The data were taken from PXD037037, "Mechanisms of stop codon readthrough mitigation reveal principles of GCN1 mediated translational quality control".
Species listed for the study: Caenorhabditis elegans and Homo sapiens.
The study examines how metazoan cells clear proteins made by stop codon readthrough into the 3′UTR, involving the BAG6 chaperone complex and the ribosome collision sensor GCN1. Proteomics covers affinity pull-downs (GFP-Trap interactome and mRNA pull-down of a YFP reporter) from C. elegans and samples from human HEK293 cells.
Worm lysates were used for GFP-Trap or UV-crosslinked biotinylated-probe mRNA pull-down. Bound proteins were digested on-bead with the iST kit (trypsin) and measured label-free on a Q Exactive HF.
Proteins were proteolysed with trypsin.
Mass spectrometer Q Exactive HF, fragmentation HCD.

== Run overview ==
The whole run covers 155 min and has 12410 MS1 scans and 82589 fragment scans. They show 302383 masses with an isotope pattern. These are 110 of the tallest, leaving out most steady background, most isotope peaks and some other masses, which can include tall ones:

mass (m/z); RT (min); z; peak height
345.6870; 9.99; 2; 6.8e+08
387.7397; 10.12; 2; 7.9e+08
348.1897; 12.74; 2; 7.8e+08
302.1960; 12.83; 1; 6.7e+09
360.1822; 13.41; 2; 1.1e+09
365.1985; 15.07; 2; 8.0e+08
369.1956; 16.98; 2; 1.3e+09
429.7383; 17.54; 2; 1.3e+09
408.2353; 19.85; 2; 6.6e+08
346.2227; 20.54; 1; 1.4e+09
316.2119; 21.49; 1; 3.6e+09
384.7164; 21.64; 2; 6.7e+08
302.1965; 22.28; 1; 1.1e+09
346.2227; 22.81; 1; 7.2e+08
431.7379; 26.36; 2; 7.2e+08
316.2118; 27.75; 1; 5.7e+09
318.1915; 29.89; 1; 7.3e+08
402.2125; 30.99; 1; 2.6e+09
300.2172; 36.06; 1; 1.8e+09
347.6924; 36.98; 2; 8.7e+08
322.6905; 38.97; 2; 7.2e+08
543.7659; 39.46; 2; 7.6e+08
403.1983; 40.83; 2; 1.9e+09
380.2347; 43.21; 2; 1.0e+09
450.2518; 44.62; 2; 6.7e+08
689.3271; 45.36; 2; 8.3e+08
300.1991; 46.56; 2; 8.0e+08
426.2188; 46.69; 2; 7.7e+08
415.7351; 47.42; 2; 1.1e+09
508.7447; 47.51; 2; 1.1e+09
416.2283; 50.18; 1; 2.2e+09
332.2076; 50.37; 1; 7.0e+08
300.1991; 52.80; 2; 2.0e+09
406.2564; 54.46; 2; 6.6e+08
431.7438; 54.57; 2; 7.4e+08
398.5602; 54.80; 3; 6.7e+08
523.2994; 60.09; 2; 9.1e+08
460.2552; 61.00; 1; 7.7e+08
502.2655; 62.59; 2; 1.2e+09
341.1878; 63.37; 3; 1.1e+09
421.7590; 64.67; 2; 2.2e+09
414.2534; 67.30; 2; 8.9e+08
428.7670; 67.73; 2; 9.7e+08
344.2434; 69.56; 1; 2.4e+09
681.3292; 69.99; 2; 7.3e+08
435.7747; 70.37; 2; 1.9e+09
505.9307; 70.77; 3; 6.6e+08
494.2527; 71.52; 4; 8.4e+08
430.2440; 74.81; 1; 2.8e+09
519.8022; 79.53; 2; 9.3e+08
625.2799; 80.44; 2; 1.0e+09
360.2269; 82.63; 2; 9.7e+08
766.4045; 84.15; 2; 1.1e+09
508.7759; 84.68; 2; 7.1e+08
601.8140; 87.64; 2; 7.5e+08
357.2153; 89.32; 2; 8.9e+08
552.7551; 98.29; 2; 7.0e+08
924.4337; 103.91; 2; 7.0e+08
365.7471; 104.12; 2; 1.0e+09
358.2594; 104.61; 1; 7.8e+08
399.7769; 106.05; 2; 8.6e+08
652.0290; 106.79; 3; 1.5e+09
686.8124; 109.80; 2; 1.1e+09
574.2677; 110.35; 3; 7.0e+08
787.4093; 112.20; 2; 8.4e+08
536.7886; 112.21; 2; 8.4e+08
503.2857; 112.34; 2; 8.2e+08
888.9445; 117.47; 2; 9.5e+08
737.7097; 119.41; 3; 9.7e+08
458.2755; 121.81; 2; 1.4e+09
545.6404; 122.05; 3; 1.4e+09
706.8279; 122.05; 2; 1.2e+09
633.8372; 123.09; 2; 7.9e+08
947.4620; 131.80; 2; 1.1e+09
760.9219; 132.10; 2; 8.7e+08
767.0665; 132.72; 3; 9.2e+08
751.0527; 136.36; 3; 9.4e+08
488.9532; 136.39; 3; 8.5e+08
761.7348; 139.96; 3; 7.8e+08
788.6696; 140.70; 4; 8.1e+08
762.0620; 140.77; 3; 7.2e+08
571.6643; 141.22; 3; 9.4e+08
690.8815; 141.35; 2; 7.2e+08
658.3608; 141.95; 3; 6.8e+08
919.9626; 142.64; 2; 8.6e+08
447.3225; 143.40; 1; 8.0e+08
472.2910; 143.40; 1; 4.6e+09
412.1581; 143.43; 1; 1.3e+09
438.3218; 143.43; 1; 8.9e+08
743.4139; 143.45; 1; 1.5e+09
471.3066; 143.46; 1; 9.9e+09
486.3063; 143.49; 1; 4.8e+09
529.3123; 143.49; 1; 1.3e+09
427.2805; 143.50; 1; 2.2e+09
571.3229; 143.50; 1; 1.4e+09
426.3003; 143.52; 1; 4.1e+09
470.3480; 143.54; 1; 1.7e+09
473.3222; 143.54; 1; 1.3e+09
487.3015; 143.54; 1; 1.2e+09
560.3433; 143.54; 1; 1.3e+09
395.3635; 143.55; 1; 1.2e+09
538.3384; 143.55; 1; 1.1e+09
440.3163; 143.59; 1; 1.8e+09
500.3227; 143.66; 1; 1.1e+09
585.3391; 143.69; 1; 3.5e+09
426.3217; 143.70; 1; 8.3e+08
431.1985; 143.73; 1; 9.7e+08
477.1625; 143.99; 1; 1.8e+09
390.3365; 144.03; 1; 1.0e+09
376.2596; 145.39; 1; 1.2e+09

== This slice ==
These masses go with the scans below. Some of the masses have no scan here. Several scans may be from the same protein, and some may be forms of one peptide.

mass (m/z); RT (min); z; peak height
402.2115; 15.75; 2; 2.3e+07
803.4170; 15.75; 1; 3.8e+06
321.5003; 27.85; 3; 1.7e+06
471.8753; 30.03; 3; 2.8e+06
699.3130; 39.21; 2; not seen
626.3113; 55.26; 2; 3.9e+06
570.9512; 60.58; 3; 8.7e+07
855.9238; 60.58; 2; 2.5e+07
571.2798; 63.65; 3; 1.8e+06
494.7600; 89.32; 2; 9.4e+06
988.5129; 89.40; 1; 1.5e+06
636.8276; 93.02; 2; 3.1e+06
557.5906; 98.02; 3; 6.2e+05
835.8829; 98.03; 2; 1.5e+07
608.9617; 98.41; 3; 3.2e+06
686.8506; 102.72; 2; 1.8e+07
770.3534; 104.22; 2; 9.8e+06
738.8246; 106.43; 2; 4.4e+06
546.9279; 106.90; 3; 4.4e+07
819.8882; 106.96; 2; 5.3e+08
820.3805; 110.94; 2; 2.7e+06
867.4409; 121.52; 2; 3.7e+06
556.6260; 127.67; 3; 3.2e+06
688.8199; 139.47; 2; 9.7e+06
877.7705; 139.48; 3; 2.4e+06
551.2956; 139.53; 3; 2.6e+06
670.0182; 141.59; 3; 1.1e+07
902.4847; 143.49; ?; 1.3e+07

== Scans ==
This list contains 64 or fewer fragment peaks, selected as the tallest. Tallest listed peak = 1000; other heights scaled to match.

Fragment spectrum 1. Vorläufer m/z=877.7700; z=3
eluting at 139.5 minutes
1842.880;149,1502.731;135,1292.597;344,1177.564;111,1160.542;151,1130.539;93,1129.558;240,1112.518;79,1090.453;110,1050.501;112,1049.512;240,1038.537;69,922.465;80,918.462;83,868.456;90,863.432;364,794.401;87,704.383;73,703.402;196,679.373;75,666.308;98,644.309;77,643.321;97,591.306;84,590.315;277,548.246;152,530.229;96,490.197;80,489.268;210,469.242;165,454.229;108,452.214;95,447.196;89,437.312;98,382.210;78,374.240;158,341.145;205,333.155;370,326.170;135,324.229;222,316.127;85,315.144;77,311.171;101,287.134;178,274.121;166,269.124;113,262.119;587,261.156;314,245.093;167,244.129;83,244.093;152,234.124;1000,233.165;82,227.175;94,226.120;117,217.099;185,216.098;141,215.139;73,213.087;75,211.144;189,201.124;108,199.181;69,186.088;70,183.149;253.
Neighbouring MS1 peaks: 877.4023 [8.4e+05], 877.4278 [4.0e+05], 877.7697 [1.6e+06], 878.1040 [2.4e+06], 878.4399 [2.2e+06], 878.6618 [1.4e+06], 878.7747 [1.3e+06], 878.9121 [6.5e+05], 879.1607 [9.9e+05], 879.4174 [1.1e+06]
Annotation: {"int. PI-CO": 183.149, "int. AN": 186.088, "int. PI": 211.144, "int. PD": 213.087, "int. TI": 215.139, "int. NT": 216.098, "int. QP": 226.120, "a(2)": 234.124, "int. DQ": 244.093, "y(2)-NH3": 244.129, "b(2)-NH3": 245.093, "y(2)": 261.156, "b(2)": 262.119, "int. ANT-H2O": 269.124, "int. C[+57.0215]L": 274.121, "int. ANT": 287.134, "b(3)-H2O": 315.144, "b(3)-NH3": 316.127, "int. PID": 326.170, "b(3)": 333.155, "int. PDQ": 341.145, "y(3)": 374.240, "b(4)": 447.196, "int. DQPI": 454.229, "int. KPDQ": 469.242, "y(4)": 489.268, "int. C[+57.0215]LTD": 490.197, "b(5)-H2O": 530.229, "b(5)": 548.246, "y(5)": 590.315, "b(6)-H2O": 643.321, "b(6)-NH3": 644.309, "int. PDQPID": 666.308, "y(6)": 703.402, "y(7)": 863.432, "y(8)": 1049.512, "b(10)": 1129.558, "y(9)-NH3": 1160.542, "y(9)": 1177.564, "y(10)": 1292.597, "y(12)": 1502.731, "y(15)": 1842.880}
Peptide: NFANTIKPDQPIDQWC[+57.0215]LTDLNK
Reliability: almost certain

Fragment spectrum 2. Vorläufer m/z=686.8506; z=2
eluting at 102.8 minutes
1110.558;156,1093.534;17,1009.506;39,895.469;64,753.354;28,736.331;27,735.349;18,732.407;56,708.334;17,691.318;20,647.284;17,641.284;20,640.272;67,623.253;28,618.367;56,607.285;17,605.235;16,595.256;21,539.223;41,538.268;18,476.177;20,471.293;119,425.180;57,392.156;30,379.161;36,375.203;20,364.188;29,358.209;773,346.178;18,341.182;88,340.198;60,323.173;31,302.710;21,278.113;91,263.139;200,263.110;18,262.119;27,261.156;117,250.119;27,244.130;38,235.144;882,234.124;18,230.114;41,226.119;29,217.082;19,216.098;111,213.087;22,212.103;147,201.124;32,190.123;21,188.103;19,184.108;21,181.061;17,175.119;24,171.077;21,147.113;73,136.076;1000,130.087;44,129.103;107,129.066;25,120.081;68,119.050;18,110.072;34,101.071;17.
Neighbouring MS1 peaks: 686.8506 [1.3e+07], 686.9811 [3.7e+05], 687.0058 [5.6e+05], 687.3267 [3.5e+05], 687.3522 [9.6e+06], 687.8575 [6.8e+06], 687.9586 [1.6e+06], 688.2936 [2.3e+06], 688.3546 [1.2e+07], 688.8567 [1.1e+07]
Annotation: {"imm(F)": 120.081, "y(1)-H2O": 129.103, "y(1)-NH3": 130.087, "imm(Y)": 136.076, "y(1)": 147.113, "int. PN-CO": 184.108, "int. TN-CO": 188.103, "int. VT": 201.124, "int. PN": 212.103, "int. TN": 216.098, "int. NF-CO": 234.124, "a(2)": 235.144, "y(2)-NH3": 244.130, "int. NY-CO": 250.119, "y(2)": 261.156, "int. NF": 262.119, "b(2)": 263.139, "int. NY": 278.113, "y(3)-H2O": 340.198, "y(3)-NH3": 341.182, "b(3)-H2O": 346.178, "y(3)": 358.209, "b(3)": 364.188, "int. NFL": 375.203, "int. TNY": 379.161, "int. NYN": 392.156, "int. YNF": 425.180, "y(4)": 471.293, "int. YNFL": 538.268, "int. NYNF": 539.223, "y(5)": 618.367, "y(6)": 732.407, "y(7)": 895.469, "y(8)": 1009.506, "y(9)-NH3": 1093.534, "y(9)": 1110.558}
Peptide: YVTNYNFLPNK
Reliability: almost certain

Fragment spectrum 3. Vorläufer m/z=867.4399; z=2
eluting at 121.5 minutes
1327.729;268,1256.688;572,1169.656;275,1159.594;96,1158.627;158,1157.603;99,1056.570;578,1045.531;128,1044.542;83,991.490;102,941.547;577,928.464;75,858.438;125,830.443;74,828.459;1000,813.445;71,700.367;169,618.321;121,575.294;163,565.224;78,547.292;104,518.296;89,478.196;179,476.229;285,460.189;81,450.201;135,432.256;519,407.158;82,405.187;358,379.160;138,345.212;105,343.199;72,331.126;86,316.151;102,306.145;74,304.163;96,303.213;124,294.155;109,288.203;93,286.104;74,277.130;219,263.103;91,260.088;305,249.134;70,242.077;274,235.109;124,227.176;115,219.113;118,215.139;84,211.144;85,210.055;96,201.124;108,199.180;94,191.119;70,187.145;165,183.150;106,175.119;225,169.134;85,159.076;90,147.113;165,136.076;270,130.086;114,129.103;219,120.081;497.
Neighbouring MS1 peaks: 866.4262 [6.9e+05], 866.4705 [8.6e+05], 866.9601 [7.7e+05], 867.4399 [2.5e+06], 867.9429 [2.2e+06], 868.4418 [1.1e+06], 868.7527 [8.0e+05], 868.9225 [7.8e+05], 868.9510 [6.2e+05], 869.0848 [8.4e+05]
Annotation: {"imm(F)": 120.081, "y(1)-H2O": 129.103, "y(1)-NH3": 130.086, "y(1)": 147.113, "int. AS": 159.076, "int. LP-CO": 183.150, "int. FA-CO": 191.119, "int. SL": 201.124, "int. LP": 211.144, "int. FA": 219.113, "int. DF-CO": 235.109, "b(3)-H2O": 242.077, "b(3)": 260.088, "int. DF": 263.103, "y(2)": 303.213, "int. FAS": 306.145, "int. SLD": 316.151, "a(4)": 379.160, "b(4)": 407.158, "y(3)": 432.256, "a(5)": 450.201, "b(5)-H2O": 460.189, "b(5)": 478.196, "y(4)": 547.292, "b(6)": 565.224, "y(5)": 618.321, "y(7)": 828.459, "precursor-H2O++": 858.438, "y(8)": 941.547, "y(9)": 1056.570, "y(10)": 1169.656, "y(11)": 1256.688, "y(12)": 1327.729}
Peptide: GSDFASLDLPIADERK
Reliability: almost certain

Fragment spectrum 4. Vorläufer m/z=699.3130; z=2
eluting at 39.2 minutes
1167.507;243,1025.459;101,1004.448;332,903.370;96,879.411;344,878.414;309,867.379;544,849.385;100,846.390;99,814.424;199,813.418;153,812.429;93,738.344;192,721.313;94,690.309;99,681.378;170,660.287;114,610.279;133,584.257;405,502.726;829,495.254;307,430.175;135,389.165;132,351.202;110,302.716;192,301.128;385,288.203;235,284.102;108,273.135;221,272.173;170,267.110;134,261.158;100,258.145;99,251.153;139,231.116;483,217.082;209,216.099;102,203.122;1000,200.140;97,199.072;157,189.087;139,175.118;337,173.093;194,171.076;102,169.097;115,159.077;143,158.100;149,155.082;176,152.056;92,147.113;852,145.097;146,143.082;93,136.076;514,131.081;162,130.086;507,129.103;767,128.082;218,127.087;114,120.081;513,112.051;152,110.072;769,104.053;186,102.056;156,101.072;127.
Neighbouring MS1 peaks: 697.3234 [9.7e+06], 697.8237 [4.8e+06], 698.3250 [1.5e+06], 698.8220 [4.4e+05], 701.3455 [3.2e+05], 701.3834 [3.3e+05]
Annotation: {"imm(Q)": 101.072, "imm(E)": 102.056, "imm(M)": 104.053, "imm(H)": 110.072, "imm(F)": 120.081, "y(1)-H2O": 129.103, "y(1)-NH3": 130.086, "imm(Y)": 136.076, "y(1)": 147.113, "a(2)": 203.122, "b(2)": 231.116, "int. HE": 267.110, "int. YH-CO": 273.135, "int. YH": 301.128, "y(3)": 351.202, "int. YHE": 430.175, "y(5)": 495.254, "y(9)++": 502.726, "y(10)++": 584.257, "y(6)": 610.279, "b(5)": 660.287, "precursor-H2O++": 690.309, "y(7)-NH3": 721.313, "y(7)": 738.344, "y(8)-H2O": 849.385, "y(8)": 867.379, "b(7)": 903.370, "y(9)": 1004.448, "y(10)": 1167.507}
Peptide: MVYHEQDGSGFK
Reliability: almost certain

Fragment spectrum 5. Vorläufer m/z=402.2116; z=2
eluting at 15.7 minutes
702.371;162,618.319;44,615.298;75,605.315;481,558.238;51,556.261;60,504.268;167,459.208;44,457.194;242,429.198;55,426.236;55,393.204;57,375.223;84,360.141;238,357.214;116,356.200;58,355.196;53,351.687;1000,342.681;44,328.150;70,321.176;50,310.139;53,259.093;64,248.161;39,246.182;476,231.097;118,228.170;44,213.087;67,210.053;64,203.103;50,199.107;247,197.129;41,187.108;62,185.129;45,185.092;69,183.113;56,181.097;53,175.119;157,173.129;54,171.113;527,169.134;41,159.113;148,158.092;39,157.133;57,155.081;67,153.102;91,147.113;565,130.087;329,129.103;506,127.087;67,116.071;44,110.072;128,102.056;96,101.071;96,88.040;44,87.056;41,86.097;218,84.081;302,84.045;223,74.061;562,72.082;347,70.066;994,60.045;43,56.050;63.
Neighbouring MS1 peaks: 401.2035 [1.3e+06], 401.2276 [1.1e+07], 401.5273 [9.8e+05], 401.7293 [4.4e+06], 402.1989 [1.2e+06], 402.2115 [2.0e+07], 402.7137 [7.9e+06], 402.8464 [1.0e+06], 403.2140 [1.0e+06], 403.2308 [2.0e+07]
Annotation: {"imm(P)": 70.066, "imm(V)": 72.082, "a(1)": 74.061, "imm(E-H2O)": 84.045, "imm(K-NH3)": 84.081, "imm(E)": 102.056, "y(1)-H2O": 129.103, "y(1)-NH3": 130.087, "y(1)": 147.113, "a(2)": 171.113, "b(2)-H2O": 181.097, "b(2)": 199.107, "int. TE-CO": 203.103, "int. TE-H2O": 213.087, "y(2)-H2O": 228.170, "int. TE": 231.097, "y(2)": 246.182, "int. EE": 259.093, "int. PTE-H2O": 310.139, "int. PTE": 328.150, "y(6)-H2O++": 342.681, "y(6)++": 351.687, "y(3)-H2O": 357.214, "int. TEE": 360.141, "y(3)": 375.223, "precursor-H2O++": 393.204, "b(4)": 429.198, "int. PTEE": 457.194, "int. TEEV": 459.208, "y(4)": 504.268, "int. PTEEV": 556.261, "b(5)": 558.238, "y(5)": 605.315, "y(6)": 702.371}
Peptide: TPTEEVK
Reliability: almost certain

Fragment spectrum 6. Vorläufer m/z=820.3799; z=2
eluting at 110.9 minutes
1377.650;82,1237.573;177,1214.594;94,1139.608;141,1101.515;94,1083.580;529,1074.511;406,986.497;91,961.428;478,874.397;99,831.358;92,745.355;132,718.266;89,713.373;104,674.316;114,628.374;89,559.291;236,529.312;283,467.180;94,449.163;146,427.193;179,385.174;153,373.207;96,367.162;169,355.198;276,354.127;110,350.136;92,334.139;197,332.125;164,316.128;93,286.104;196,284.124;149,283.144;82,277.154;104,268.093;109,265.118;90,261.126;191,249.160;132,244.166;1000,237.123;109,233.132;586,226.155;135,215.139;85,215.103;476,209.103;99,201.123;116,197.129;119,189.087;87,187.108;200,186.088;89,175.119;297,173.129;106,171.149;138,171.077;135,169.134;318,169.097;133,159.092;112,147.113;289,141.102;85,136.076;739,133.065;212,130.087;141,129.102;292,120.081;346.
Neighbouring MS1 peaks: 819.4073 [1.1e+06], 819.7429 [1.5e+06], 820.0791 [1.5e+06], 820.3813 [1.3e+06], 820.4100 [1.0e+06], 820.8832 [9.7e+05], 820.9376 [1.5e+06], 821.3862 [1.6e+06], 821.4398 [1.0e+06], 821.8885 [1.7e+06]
Annotation: {"y(1)-H2O": 129.102, "y(1)-NH3": 130.087, "imm(Y)": 136.076, "y(1)": 147.113, "imm(W)": 159.092, "int. ST-H2O": 171.077, "int. LS-CO": 173.129, "a(2)": 187.108, "int. ST": 189.087, "int. LS": 201.123, "b(2)": 215.103, "y(2)-H2O": 226.155, "int. TY-CO": 237.123, "y(2)": 244.166, "int. YL-CO": 249.160, "int. TY": 265.118, "int. YL": 277.154, "b(3)-H2O": 284.124, "int. WE": 316.128, "y(3)-H2O": 355.198, "y(3)": 373.207, "b(4)-H2O": 385.174, "int. DSTY": 467.180, "y(4)": 559.291, "y(5)": 674.316, "y(6)": 745.355, "y(7)": 874.397, "y(8)": 961.428, "y(9)": 1074.511, "y(10)": 1237.573}
Peptide: VDSTYLSEAN[+0.9840]WEPK
Reliability: almost certain

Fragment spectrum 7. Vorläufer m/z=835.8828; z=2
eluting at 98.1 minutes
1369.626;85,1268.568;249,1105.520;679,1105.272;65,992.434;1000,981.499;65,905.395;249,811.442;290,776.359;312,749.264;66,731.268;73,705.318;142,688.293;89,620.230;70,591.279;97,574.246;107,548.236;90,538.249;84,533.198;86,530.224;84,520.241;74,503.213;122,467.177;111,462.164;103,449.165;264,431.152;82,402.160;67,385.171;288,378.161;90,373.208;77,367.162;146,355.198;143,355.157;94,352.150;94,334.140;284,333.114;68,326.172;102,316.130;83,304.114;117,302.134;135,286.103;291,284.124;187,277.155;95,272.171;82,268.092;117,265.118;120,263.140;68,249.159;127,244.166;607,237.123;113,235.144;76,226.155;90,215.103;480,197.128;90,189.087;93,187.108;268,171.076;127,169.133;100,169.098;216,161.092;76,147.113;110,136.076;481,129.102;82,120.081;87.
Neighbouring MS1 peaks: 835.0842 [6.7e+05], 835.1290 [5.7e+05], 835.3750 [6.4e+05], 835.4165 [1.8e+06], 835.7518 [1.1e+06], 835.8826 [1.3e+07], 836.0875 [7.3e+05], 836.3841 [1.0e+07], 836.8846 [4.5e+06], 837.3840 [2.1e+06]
Relative to scan 6, the neutral mass is about 31.01 Da heavier. Recurring here: that scan's b(2), y(1), y(2) and y(3). Shifted by that mass: scan 6's y(5) to 705.318, y(6) to 776.359, y(7) to 905.395, y(8) to 992.434, y(9) to 1105.520.
Annotation: {"y(1)-H2O": 129.102, "imm(Y)": 136.076, "y(1)": 147.113, "int. ST-CO": 161.092, "int. ST-H2O": 171.076, "a(2)": 187.108, "int. ST": 189.087, "b(2)": 215.103, "y(2)-H2O": 226.155, "int. TY-CO": 237.123, "y(2)": 244.166, "int. YL-CO": 249.159, "int. TY": 265.118, "int. YL": 277.155, "b(3)-H2O": 284.124, "int. DST-H2O": 286.103, "b(3)": 302.134, "int. DST": 304.114, "int. STY-H2O": 334.140, "int. STY": 352.150, "y(3)-H2O": 355.198, "y(3)": 373.208, "b(4)-H2O": 385.171, "int. SEAN": 402.160, "int. NW[+31.9898]E": 462.164, "int. DSTY": 467.177, "int. EANW[+31.9898]": 533.198, "b(5)-H2O": 548.236, "y(4)-NH3": 574.246, "y(4)": 591.279, "y(5)-NH3": 688.293, "y(5)": 705.318, "y(6)": 776.359, "y(7)": 905.395, "y(8)": 992.434, "y(9)": 1105.520, "y(10)": 1268.568, "y(11)": 1369.626}
Peptide: VDSTYLSEANW[+31.9898]EPK
Reliability: highly likely

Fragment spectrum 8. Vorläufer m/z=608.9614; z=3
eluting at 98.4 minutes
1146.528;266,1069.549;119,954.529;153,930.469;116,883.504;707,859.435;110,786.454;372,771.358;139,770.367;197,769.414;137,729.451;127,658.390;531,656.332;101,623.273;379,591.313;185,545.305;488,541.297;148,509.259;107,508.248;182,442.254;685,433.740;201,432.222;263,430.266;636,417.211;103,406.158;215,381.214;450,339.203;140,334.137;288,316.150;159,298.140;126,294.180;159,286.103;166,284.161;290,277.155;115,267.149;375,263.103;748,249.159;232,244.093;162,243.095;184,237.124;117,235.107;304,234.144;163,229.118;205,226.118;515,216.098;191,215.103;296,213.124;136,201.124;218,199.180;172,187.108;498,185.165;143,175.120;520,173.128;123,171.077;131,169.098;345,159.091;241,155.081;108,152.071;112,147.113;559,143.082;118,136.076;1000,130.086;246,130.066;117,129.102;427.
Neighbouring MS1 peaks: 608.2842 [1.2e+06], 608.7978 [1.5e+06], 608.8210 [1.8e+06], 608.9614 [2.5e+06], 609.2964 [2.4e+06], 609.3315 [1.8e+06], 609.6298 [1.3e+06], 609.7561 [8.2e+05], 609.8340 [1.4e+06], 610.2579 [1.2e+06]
Annotation: {"y(1)-H2O": 129.102, "y(1)-NH3": 130.086, "imm(Y)": 136.076, "y(1)": 147.113, "imm(W)": 159.091, "a(2)": 187.108, "b(2)": 215.103, "y(3)": 430.266, "y(4)-H2O": 541.297, "y(6)": 859.435, "y(7)": 930.469}
Peptide: VDSTYLSEANWEPK[+58.0055]K
Reliability: about even

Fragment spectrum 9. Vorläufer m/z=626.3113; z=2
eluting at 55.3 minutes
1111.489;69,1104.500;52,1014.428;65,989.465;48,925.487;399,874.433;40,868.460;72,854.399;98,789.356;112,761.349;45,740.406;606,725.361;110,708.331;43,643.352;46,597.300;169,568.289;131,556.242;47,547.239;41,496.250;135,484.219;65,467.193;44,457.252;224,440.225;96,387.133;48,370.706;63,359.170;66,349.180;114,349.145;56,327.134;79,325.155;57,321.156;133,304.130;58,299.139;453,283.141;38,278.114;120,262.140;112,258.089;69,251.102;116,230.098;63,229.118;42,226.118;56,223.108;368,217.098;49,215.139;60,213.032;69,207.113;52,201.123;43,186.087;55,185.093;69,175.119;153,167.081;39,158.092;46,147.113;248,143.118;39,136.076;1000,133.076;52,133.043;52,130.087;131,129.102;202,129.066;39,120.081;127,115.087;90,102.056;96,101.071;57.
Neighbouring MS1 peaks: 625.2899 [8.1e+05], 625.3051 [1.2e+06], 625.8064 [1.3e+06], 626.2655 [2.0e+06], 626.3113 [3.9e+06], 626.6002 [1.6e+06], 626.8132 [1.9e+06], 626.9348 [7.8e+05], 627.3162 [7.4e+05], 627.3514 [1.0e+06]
Annotation: {"int. GA-CO": 101.071, "int. GA": 129.066, "imm(Y)": 136.076, "y(1)-NH3": 158.092, "int. PS-H2O": 167.081, "y(1)": 175.119, "int. PS": 185.093, "int. AN": 186.087, "int. GAP": 226.118, "int. YGG": 278.114, "int. PAN": 283.141, "a(2)": 299.139, "b(2)": 327.134, "y(7)++": 370.706, "y(4)-NH3": 440.225, "y(4)": 457.252, "y(6)": 643.352, "y(7)": 740.406, "y(9)": 868.460, "y(10)": 925.487}
Peptide: YYGGAPSVPANR
Reliability: almost certain

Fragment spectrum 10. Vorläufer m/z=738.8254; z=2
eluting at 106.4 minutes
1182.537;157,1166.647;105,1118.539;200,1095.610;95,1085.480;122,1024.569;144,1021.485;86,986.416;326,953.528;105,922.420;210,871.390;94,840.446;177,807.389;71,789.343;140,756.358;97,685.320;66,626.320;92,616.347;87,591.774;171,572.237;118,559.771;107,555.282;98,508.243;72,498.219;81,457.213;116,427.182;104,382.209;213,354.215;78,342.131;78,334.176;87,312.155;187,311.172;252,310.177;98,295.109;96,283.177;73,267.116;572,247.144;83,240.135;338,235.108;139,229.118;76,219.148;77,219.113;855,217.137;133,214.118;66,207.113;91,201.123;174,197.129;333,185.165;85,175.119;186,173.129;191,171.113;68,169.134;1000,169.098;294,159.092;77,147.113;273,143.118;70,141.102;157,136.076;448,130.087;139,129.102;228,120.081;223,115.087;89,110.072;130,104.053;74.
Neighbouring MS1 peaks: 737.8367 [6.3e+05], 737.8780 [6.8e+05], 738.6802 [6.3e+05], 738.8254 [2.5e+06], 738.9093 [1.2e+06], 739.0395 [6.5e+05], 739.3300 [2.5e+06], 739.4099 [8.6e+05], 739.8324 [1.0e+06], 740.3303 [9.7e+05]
Annotation: {"imm(M)": 104.053, "y(1)-H2O": 129.102, "y(1)-NH3": 130.087, "imm(Y)": 136.076, "y(1)": 147.113, "a(2)": 267.116, "b(2)": 295.109, "y(2)": 310.177, "int. PVD": 312.155, "int. PVDD": 427.182, "y(3)": 457.213, "int. PVDDA": 498.219, "y(4)-CH4SO": 508.243, "y(10)-CH4SO++": 559.771, "y(4)": 572.237, "y(10)++": 591.774, "y(5)": 685.320, "y(6)": 756.358, "y(7)-CH4SO": 807.389, "y(7)": 871.390, "y(8)-CH4SO": 922.420, "y(8)": 986.416, "y(9)-CH4SO": 1021.485, "y(9)": 1085.480, "y(10)-CH4SO": 1118.539, "y(10)": 1182.537}
Peptide: YMPVDDALDM[+15.9949]YK
Reliability: almost certain

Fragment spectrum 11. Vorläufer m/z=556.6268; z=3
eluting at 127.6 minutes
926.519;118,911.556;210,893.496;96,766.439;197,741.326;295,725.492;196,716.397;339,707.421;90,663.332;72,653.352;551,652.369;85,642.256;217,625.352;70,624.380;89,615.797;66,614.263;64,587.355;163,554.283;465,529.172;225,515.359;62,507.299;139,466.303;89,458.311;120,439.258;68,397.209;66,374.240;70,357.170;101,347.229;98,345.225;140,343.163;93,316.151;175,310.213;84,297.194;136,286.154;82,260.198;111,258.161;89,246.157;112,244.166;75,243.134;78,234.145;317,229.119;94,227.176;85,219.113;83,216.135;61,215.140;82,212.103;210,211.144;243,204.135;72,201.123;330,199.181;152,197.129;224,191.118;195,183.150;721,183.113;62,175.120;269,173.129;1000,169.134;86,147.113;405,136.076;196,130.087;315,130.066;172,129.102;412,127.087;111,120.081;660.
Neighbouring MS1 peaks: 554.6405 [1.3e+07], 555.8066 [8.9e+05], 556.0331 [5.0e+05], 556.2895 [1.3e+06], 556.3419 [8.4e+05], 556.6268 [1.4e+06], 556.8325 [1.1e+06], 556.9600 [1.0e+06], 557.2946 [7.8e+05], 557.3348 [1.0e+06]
Annotation: {"y(1)-H2O": 129.102, "y(1)-NH3": 130.087, "y(1)": 147.113, "b(3)": 212.103, "y(4)++": 244.166, "y(2)": 260.198, "y(3)": 374.240, "y(10)++": 615.797, "y(5)": 624.380, "y(11)-H2O++": 663.332, "y(6)-CH4SO": 707.421}
Peptide: GGPILNDMVM[+15.9949]HINLK
Reliability: about even
Other possibilities: GGPILNDM[+15.9949]VMHINLK (less likely)
Same sequence; the site is what is uncertain.

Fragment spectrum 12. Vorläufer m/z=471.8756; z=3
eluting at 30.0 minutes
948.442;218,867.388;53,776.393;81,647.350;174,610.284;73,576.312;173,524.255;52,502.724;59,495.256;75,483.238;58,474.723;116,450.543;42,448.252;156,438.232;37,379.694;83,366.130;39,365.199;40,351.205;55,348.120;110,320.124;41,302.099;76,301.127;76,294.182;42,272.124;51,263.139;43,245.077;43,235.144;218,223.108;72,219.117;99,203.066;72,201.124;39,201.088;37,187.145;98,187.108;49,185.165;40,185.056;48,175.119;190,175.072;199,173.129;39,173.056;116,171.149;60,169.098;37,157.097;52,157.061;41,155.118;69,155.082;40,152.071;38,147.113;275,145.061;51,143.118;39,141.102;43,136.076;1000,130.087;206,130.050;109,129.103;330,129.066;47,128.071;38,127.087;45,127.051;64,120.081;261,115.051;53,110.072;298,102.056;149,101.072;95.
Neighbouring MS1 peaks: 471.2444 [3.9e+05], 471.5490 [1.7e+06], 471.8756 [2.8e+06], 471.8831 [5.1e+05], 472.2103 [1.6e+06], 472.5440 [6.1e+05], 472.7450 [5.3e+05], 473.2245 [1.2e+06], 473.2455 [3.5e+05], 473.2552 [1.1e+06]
Against scan 4, the neutral mass is about 15.99 Da heavier. The peaks in common include that scan's y(1), y(3), y(5), y(6), y(8) and y(9)++.
Annotation: {"imm(Q)": 101.072, "imm(E)": 102.056, "imm(H)": 110.072, "imm(F)": 120.081, "y(1)-H2O": 129.103, "y(1)-NH3": 130.087, "imm(Y)": 136.076, "y(1)": 147.113, "a(2)": 219.117, "y(2)": 294.182, "y(3)": 351.205, "y(4)": 438.232, "precursor-CH4SO+++": 450.543, "b(4)-CH4SO": 483.238, "y(5)": 495.256, "y(9)++": 502.724, "y(6)": 610.284, "y(8)": 867.388}
Peptide: M[+15.9949]VYHEQDGSGFK
Reliability: almost certain

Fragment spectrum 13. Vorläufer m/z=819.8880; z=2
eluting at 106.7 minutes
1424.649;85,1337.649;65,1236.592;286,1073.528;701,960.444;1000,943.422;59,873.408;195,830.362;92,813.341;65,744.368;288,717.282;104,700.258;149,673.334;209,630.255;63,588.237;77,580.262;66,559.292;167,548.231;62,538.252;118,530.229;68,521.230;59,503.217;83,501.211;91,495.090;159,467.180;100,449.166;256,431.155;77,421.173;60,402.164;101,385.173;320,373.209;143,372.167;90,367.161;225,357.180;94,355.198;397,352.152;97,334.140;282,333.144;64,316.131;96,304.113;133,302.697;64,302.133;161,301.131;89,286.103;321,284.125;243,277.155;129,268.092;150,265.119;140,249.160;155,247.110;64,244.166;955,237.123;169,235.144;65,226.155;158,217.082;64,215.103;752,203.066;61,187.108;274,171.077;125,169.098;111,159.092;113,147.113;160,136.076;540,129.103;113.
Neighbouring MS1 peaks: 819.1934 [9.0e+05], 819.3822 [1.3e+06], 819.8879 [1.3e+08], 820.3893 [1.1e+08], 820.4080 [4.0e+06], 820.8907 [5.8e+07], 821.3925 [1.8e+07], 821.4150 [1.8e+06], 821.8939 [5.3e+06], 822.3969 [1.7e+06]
Compared with scan 6, this peptide measures about 0.98 Da lighter. Recurring here: scan 6's b(2), y(1), y(2), y(3) and y(4). Moved by the same mass: scan 6's y(5) to 673.334, y(6) to 744.368, y(7) to 873.408, y(8) to 960.444, y(9) to 1073.528.
Annotation: {"y(1)-H2O": 129.103, "imm(Y)": 136.076, "y(1)": 147.113, "imm(W)": 159.092, "a(2)": 187.108, "int. DS": 203.066, "b(2)": 215.103, "int. SE": 217.082, "y(2)-H2O": 226.155, "int. TY-CO": 237.123, "y(2)": 244.166, "int. TY-H2O": 247.110, "int. YL-CO": 249.160, "int. TY": 265.119, "int. YL": 277.155, "b(3)-H2O": 284.125, "int. DST-H2O": 286.103, "int. NW": 301.131, "b(3)": 302.133, "int. DST": 304.113, "int. WE": 316.131, "int. STY-H2O": 334.140, "int. STY": 352.152, "y(3)-H2O": 355.198, "int. ANW": 372.167, "y(3)": 373.209, "b(4)-H2O": 385.173, "int. SEAN": 402.164, "int. DSTY": 467.180, "int. EANW": 501.211, "b(5)-H2O": 548.231, "y(4)": 559.292, "y(5)": 673.334, "y(6)": 744.368, "y(7)": 873.408, "y(8)-NH3": 943.422, "y(8)": 960.444, "y(9)": 1073.528, "y(10)": 1236.592, "y(11)": 1337.649}
Peptide: VDSTYLSEANWEPK
Reliability: almost certain

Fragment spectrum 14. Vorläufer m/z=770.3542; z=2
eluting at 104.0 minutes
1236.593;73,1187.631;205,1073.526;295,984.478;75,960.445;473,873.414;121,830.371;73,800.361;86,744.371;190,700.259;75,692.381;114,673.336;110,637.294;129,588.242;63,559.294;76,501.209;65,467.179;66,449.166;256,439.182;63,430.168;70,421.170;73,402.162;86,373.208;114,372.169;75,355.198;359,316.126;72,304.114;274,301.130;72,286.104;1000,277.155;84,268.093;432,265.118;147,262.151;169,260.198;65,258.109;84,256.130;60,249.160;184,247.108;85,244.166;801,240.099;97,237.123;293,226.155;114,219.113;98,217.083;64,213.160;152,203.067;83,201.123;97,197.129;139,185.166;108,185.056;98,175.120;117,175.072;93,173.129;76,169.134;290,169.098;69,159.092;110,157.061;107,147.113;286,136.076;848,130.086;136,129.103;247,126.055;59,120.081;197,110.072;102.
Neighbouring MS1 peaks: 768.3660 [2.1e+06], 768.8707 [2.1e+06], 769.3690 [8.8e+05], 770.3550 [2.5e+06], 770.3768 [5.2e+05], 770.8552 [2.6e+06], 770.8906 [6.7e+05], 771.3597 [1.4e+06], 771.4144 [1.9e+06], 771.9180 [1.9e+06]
Relative to scan 13, the neutral mass is about 99.07 Da lighter. Recurring here: scan 13's y(3), y(4), y(5), y(6), y(7), y(8), y(9) and y(10). Shifted by that mass: that scan's b(3) to 203.067 (b(2) here).
Annotation: {"y(1)-H2O": 129.103, "y(1)-NH3": 130.086, "imm(Y)": 136.076, "y(1)": 147.113, "imm(W)": 159.092, "int. LS-CO": 173.129, "a(2)": 175.072, "b(2)-H2O": 185.056, "int. LS": 201.123, "b(2)": 203.067, "int. SE": 217.083, "y(2)-H2O": 226.155, "int. TY-CO": 237.123, "y(2)": 244.166, "int. TY-H2O": 247.108, "int. YL-CO": 249.160, "int. TY": 265.118, "int. YL": 277.155, "b(3)-H2O": 286.104, "int. NW": 301.130, "b(3)": 304.114, "y(3)-H2O": 355.198, "int. ANW": 372.169, "y(3)": 373.208, "int. SEAN": 402.162, "a(4)": 439.182, "b(4)-H2O": 449.166, "b(4)": 467.179, "int. EANW": 501.209, "y(4)": 559.294, "y(5)": 673.336, "y(6)": 744.371, "y(7)": 873.414, "y(8)": 960.445, "y(9)": 1073.526, "y(10)": 1236.593}
Peptide: DSTYLSEANWEPK
Reliability: almost certain

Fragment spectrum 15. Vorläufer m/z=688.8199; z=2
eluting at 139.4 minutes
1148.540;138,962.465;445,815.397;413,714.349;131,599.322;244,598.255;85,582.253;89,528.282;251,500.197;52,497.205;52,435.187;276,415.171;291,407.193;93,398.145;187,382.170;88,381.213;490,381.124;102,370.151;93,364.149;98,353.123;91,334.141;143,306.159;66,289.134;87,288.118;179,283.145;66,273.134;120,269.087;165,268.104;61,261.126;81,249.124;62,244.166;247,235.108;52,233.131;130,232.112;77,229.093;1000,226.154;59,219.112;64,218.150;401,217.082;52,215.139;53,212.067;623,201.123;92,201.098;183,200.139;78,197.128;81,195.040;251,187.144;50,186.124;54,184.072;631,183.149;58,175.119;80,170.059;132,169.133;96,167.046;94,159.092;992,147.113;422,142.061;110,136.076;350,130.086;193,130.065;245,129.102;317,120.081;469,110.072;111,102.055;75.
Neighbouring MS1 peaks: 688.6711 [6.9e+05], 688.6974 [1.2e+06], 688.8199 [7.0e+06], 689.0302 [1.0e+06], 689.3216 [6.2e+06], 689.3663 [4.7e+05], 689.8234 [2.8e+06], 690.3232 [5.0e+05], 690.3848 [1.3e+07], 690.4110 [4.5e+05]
Annotation: {"imm(F)": 120.081, "y(1)-H2O": 129.102, "y(1)-NH3": 130.086, "imm(Y)": 136.076, "y(1)": 147.113, "imm(W)": 159.092, "y(2)-H2O": 200.139, "a(2)": 201.098, "y(2)-NH3": 201.123, "b(2)-NH3": 212.067, "int. TD": 217.082, "y(2)": 218.150, "int. AF": 219.112, "b(2)": 229.093, "int. YA": 235.108, "int. FT": 249.124, "int. TDA": 288.118, "int. DAF": 334.141, "int. FTD": 364.149, "y(3)": 381.213, "b(3)-NH3": 398.145, "b(3)": 415.171, "int. FTDA": 435.187, "int. DAFY": 497.205, "y(4)": 528.282, "y(5)": 599.322, "y(6)": 714.349, "y(7)": 815.397, "y(8)": 962.465, "y(9)": 1148.540}
Peptide: NNWFTDAFYAK
Reliability: almost certain

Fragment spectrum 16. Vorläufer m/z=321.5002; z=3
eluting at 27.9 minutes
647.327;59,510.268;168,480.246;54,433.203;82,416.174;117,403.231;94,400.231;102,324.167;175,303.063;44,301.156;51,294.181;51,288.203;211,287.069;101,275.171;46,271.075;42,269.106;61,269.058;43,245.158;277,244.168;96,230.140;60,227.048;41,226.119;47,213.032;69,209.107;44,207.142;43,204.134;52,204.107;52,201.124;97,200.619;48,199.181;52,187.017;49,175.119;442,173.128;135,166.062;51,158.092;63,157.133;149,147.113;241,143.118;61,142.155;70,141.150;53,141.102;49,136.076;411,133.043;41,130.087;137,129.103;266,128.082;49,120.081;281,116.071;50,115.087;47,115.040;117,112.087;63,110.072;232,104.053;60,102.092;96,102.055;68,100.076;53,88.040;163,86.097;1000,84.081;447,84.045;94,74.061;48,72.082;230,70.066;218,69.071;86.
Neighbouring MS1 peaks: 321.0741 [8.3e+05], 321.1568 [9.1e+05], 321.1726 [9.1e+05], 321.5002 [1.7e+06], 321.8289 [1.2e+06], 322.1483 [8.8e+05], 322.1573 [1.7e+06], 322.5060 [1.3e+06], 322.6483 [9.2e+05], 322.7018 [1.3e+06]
Annotation: none
Peptide: no peptide assigned

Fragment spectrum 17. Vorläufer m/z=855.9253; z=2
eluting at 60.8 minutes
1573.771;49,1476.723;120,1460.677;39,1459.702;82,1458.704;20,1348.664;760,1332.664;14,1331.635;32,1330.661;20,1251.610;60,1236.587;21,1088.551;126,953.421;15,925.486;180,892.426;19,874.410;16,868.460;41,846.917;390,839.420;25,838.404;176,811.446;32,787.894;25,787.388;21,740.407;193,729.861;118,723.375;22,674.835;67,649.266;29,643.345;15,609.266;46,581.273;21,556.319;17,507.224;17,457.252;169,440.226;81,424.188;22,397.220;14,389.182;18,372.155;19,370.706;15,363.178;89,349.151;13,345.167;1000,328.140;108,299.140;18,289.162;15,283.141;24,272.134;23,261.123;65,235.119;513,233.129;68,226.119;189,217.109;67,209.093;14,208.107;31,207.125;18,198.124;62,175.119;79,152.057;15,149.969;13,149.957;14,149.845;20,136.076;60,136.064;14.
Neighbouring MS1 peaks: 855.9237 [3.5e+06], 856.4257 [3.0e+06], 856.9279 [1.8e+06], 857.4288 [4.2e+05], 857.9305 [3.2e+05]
Against scan 9, this peptide measures about 459.23 Da heavier. Recurring here: scan 9's y(1), y(4), y(7), y(9) and y(10).
Annotation: {"imm(Y)": 136.076, "y(1)": 175.119, "int. PQ-CO": 198.124, "a(2)": 207.125, "b(2)-H2O": 217.109, "int. PQ": 226.119, "int. PY-CO": 233.129, "b(2)": 235.119, "int. PY": 261.123, "y(2)-NH3": 272.134, "int. PAN": 283.141, "y(2)": 289.162, "b(3)-H2O": 345.167, "int. YGGA": 349.151, "b(3)": 363.178, "int. QPY": 389.182, "y(8)-H2O++": 397.220, "int. PYY": 424.188, "y(4)-NH3": 440.226, "y(4)": 457.252, "y(5)": 556.319, "int. PYYGGA": 609.266, "y(13)++": 674.835, "y(7)-NH3": 723.375, "y(14)-H2O++": 729.861, "y(7)": 740.407, "y(15)++": 787.388, "y(15)++ isotope": 787.894, "y(8)": 811.446, "precursor-H2O++": 846.917, "y(9)": 868.460, "y(10)": 925.486, "b(9)-H2O": 953.421, "y(11)": 1088.551, "b(12)-H2O": 1236.587, "y(12)": 1251.610, "y(13)-H2O": 1330.661, "y(13)-NH3": 1331.635, "y(13)": 1348.664, "y(14)-H2O": 1458.704, "y(14)-NH3": 1459.702, "y(14)": 1476.723, "y(15)": 1573.771}
Peptide: HPQPYYGGAPSVPANR
Reliability: almost certain

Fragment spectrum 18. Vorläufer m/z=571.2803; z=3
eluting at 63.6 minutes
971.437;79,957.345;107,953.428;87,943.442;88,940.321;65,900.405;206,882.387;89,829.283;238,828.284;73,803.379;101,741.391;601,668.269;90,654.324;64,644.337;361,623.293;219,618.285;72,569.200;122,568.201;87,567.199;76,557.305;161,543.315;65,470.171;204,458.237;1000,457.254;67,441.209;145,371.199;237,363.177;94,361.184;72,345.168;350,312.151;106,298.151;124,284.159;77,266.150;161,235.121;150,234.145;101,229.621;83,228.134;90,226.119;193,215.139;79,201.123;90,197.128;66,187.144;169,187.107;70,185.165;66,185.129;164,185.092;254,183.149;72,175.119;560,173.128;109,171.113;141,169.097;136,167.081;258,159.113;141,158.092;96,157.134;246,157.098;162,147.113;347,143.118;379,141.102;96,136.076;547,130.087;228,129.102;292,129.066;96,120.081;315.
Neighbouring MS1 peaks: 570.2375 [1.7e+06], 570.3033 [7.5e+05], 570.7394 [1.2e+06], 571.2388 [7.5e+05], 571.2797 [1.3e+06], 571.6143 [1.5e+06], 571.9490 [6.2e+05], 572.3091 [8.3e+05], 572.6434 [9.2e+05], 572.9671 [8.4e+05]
Against scan 17, this peptide measures about 0.98 Da heavier. The peaks in common include scan 17's b(2), b(3) and y(1). Shifted by that mass: scan 17's y(4) to 458.237, y(5) to 557.305, y(7) to 741.391.
Annotation: {"int. GA": 129.066, "imm(Y)": 136.076, "int. AP-CO": 141.102, "int. PS-CO": 157.098, "y(1)-NH3": 158.092, "int. SV-CO": 159.113, "int. PS-H2O": 167.081, "int. AP": 169.097, "y(1)": 175.119, "int. PS": 185.092, "int. SV": 187.107, "int. VP": 197.128, "int. PQ": 226.119, "y(4)++": 229.621, "b(2)": 235.121, "int. PSV-H2O": 266.150, "int. PSV": 284.159, "b(5)++": 312.151, "b(3)-H2O": 345.168, "y(3)": 361.184, "b(3)": 363.177, "y(7)++": 371.199, "y(4)-NH3": 441.209, "y(4)": 458.237, "y(5)": 557.305, "y(12)-NH3++": 618.285, "b(5)": 623.293, "y(6)": 644.337, "y(7)": 741.391, "b(8)-H2O": 882.387, "b(8)": 900.405, "a(9)": 943.442, "b(9)-H2O": 953.428, "b(9)": 971.437}
Peptide: HPQPYYGGAPSVPAN[+0.9840]R
Reliability: almost certain

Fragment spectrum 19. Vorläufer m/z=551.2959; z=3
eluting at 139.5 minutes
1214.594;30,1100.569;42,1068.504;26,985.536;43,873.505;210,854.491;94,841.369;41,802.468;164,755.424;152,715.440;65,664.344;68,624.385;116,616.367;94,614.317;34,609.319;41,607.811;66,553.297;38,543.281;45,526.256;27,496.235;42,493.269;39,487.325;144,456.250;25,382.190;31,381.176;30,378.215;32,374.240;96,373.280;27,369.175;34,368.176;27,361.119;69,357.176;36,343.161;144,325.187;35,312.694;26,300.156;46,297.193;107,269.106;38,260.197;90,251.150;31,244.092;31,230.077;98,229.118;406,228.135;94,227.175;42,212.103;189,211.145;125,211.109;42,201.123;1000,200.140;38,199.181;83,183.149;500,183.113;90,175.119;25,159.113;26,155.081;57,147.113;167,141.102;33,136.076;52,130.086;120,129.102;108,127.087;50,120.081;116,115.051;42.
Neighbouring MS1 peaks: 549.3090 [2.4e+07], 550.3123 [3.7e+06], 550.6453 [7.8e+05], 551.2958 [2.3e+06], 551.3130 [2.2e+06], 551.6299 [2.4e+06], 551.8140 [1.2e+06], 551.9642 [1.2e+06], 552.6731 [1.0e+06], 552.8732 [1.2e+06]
Annotation: {"b(2)": 115.051, "y(1)-H2O": 129.102, "y(1)-NH3": 130.086, "y(1)": 147.113, "b(3)": 212.103, "y(2)": 260.197, "a(4)": 297.193, "y(5)++": 312.694, "b(4)": 325.187, "int. LND": 343.161, "int. NDM": 361.119, "int. VMH": 368.176, "y(3)": 374.240, "y(6)++": 378.215, "int. MHI": 382.190, "y(4)": 487.325, "y(8)++": 493.269, "int. MHIN": 496.235, "int. PILND": 553.297, "y(10)++": 607.811, "y(5)": 624.385, "y(11)++": 664.344, "y(6)": 755.424, "y(7)": 854.491, "y(8)": 985.536, "y(9)": 1100.569, "y(10)": 1214.594}
Peptide: GGPILNDMVMHINLK
Reliability: almost certain
Likely co-fragmented peptide: DLASVENLLK (2+), giving b(2) 229.118, b(3) 300.156, y(3) 373.280, y(5) 616.367, y(6) 715.440, y(7) 802.468, y(8) 873.505

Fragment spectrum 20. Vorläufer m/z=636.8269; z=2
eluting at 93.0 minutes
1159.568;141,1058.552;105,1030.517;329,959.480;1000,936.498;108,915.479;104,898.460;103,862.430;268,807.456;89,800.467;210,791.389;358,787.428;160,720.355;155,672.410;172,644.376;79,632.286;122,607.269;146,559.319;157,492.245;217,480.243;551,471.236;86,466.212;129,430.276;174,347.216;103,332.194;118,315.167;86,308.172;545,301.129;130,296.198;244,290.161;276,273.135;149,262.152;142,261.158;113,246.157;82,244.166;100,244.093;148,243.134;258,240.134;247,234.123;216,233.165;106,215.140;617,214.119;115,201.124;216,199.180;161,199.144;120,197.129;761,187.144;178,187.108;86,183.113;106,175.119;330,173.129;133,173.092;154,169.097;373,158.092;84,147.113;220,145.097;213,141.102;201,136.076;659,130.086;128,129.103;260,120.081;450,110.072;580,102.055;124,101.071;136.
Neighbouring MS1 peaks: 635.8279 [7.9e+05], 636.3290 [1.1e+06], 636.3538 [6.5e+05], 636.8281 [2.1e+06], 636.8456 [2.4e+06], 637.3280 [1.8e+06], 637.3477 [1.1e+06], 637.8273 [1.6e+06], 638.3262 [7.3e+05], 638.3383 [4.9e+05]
Annotation: {"imm(Q)": 101.071, "imm(E)": 102.055, "y(1)-NH3": 158.092, "y(1)": 175.119, "a(2)": 215.140, "b(2)": 243.134, "y(2)": 246.157, "y(4)": 430.276, "y(5)": 559.319, "y(6)": 672.410, "y(7)": 787.428, "y(8)-NH3": 898.460, "y(8)": 915.479, "y(9)": 1030.517, "y(10)": 1159.568}
Peptide: IEDQDLEALAR
Reliability: almost certain
Likely co-fragmented peptide: ITVPAALDTESR (2+), giving y(2) 262.152, y(4) 492.245, y(5) 607.269, y(6) 720.355, y(7) 791.389, y(8) 862.430, y(9) 959.480, y(10) 1058.552

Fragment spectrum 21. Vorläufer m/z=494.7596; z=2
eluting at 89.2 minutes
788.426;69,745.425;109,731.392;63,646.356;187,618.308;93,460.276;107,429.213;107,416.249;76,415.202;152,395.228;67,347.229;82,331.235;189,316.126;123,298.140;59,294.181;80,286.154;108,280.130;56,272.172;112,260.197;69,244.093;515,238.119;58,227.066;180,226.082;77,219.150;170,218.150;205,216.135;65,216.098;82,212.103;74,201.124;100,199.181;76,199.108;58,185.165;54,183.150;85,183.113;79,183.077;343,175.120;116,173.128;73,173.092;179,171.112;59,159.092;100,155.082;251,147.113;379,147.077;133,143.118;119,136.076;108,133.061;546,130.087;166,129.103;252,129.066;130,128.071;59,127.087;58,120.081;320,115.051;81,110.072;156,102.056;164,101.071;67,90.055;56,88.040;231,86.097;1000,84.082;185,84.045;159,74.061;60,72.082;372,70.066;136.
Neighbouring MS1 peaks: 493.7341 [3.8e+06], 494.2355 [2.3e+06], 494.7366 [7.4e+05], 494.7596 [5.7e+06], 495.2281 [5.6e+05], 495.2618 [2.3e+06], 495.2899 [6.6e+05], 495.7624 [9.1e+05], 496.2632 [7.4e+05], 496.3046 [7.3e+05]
Annotation: {"imm(V)": 72.082, "imm(E-H2O)": 84.045, "imm(K-NH3)": 84.082, "imm(L/I)": 86.097, "a(1)": 88.040, "imm(Q)": 101.071, "imm(E)": 102.056, "y(1)-H2O": 129.103, "y(1)-NH3": 130.087, "y(1)": 147.113, "imm(W)": 159.092, "y(2)-NH3": 201.124, "a(2)": 216.098, "y(2)": 218.150, "b(2)-H2O": 226.082, "b(2)-NH3": 227.066, "b(2)": 244.093, "int. VW": 286.154, "y(3)": 331.235, "int. WEL": 429.213, "y(4)": 460.276, "y(5)": 646.356, "y(6)": 745.425}
Peptide: DQVWELAK
Reliability: almost certain

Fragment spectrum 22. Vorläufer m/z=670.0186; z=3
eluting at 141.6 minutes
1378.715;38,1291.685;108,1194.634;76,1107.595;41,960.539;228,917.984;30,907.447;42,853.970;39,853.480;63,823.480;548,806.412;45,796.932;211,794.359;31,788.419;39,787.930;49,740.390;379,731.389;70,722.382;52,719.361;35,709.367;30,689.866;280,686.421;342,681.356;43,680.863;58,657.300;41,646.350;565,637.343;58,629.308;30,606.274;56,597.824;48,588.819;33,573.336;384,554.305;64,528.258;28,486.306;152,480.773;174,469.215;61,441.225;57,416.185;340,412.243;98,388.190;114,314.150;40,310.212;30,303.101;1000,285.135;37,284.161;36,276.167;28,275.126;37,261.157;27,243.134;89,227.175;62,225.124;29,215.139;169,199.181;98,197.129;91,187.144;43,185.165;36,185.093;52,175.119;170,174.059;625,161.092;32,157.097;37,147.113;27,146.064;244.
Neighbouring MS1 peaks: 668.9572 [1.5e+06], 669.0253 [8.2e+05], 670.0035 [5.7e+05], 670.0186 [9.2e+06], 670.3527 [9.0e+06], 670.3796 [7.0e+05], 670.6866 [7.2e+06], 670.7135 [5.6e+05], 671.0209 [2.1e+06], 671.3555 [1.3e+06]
Annotation: {"a(1)": 146.064, "int. SP-CO": 157.097, "b(1)": 174.059, "y(1)": 175.119, "int. SP": 185.093, "int. LT-CO": 187.144, "int. LT-H2O": 197.129, "int. LL-CO": 199.181, "int. LT": 215.139, "int. EL-H2O": 225.124, "int. LL": 227.175, "int. EL": 243.134, "int. HH": 275.126, "y(2)": 276.167, "int. FH": 285.135, "b(2)": 303.101, "a(3)": 388.190, "y(7)++": 412.243, "b(3)": 416.185, "y(8)++": 480.773, "y(4)": 486.306, "y(9)++": 554.305, "y(5)": 573.336, "y(10)-H2O++": 588.819, "y(10)++": 597.824, "y(11)-H2O++": 637.343, "y(11)++": 646.350, "y(12)-H2O++": 680.863, "y(12)-NH3++": 681.356, "y(6)": 686.421, "y(12)++": 689.866, "int. PSFHHI": 719.361, "y(13)-H2O++": 731.389, "y(13)++": 740.390, "y(14)-H2O++": 787.930, "y(14)-NH3++": 788.419, "y(14)++": 796.932, "y(7)": 823.480, "y(15)++": 853.480, "y(8)": 960.539, "y(10)": 1194.634, "y(11)": 1291.685, "y(12)": 1378.715}
Peptide: [+42.0106]-MELLTSPSFHHISPLTR
Reliability: almost certain

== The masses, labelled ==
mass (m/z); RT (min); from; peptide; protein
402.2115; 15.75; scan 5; TPTEEVK; perm-4
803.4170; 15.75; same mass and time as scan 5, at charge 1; TPTEEVK; perm-4
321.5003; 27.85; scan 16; not assigned; -
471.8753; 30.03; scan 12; M[+15.9949]VYHEQDGSGFK; pho-1
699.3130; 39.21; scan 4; MVYHEQDGSGFK; pho-1
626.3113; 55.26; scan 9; YYGGAPSVPANR; perm-4
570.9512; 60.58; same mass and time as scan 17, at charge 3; HPQPYYGGAPSVPANR; perm-4
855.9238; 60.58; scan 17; HPQPYYGGAPSVPANR; perm-4
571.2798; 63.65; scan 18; HPQPYYGGAPSVPAN[+0.9840]R; perm-4
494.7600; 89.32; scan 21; DQVWELAK; pho-1
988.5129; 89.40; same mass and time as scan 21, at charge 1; DQVWELAK; pho-1
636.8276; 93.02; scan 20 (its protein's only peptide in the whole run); IEDQDLEALAR; trmt-6 (rests on one peptide)
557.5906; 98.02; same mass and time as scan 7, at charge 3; VDSTYLSEANW[+31.9898]EPK; perm-4
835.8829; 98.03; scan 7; VDSTYLSEANW[+31.9898]EPK; perm-4
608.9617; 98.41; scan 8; VDSTYLSEANWEPK[+58.0055]K (only a guess); perm-4, if the peptide is right
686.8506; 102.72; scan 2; YVTNYNFLPNK; pho-1
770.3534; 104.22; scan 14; DSTYLSEANWEPK; perm-4
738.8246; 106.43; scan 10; YMPVDDALDM[+15.9949]YK; C18B2.3
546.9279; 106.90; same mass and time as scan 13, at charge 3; VDSTYLSEANWEPK; perm-4
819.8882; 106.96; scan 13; VDSTYLSEANWEPK; perm-4
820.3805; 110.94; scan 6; VDSTYLSEAN[+0.9840]WEPK; perm-4
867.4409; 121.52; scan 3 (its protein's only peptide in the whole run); GSDFASLDLPIADERK; osm-11 (rests on one peptide)
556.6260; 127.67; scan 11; GGPILNDMVM[+15.9949]HINLK (site uncertain); pho-1
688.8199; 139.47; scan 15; NNWFTDAFYAK; pho-1
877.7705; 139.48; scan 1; NFANTIKPDQPIDQWC[+57.0215]LTDLNK; pho-1
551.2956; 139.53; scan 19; GGPILNDMVMHINLK; pho-1
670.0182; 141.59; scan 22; [+42.0106]-MELLTSPSFHHISPLTR; C18B2.3
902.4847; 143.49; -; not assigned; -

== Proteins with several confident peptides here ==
- Scans 1, 2, 4, 11, 12, 15, 19 and 21: 6 peptides of Intestinal acid phosphatase (pho-1, Q19076). These scans cover residues 84-94, 171-178, 234-244, 281-295, 368-379 and 402-423 of its 449 residues.
- Scans 5, 6, 7, 9, 13, 14, 17 and 18: 5 peptides of PERMeable eggshell (perm-4, O44144). These scans cover residues 21-27, 91-106 and 189-202 of its 331 residues. Scan 8 may belong here too.
- Scans 10 and 22: 2 peptides of Uncharacterized protein (C18B2.3, Q18074). These scans cover residues 1-17 and 173-184 of its 236 residues.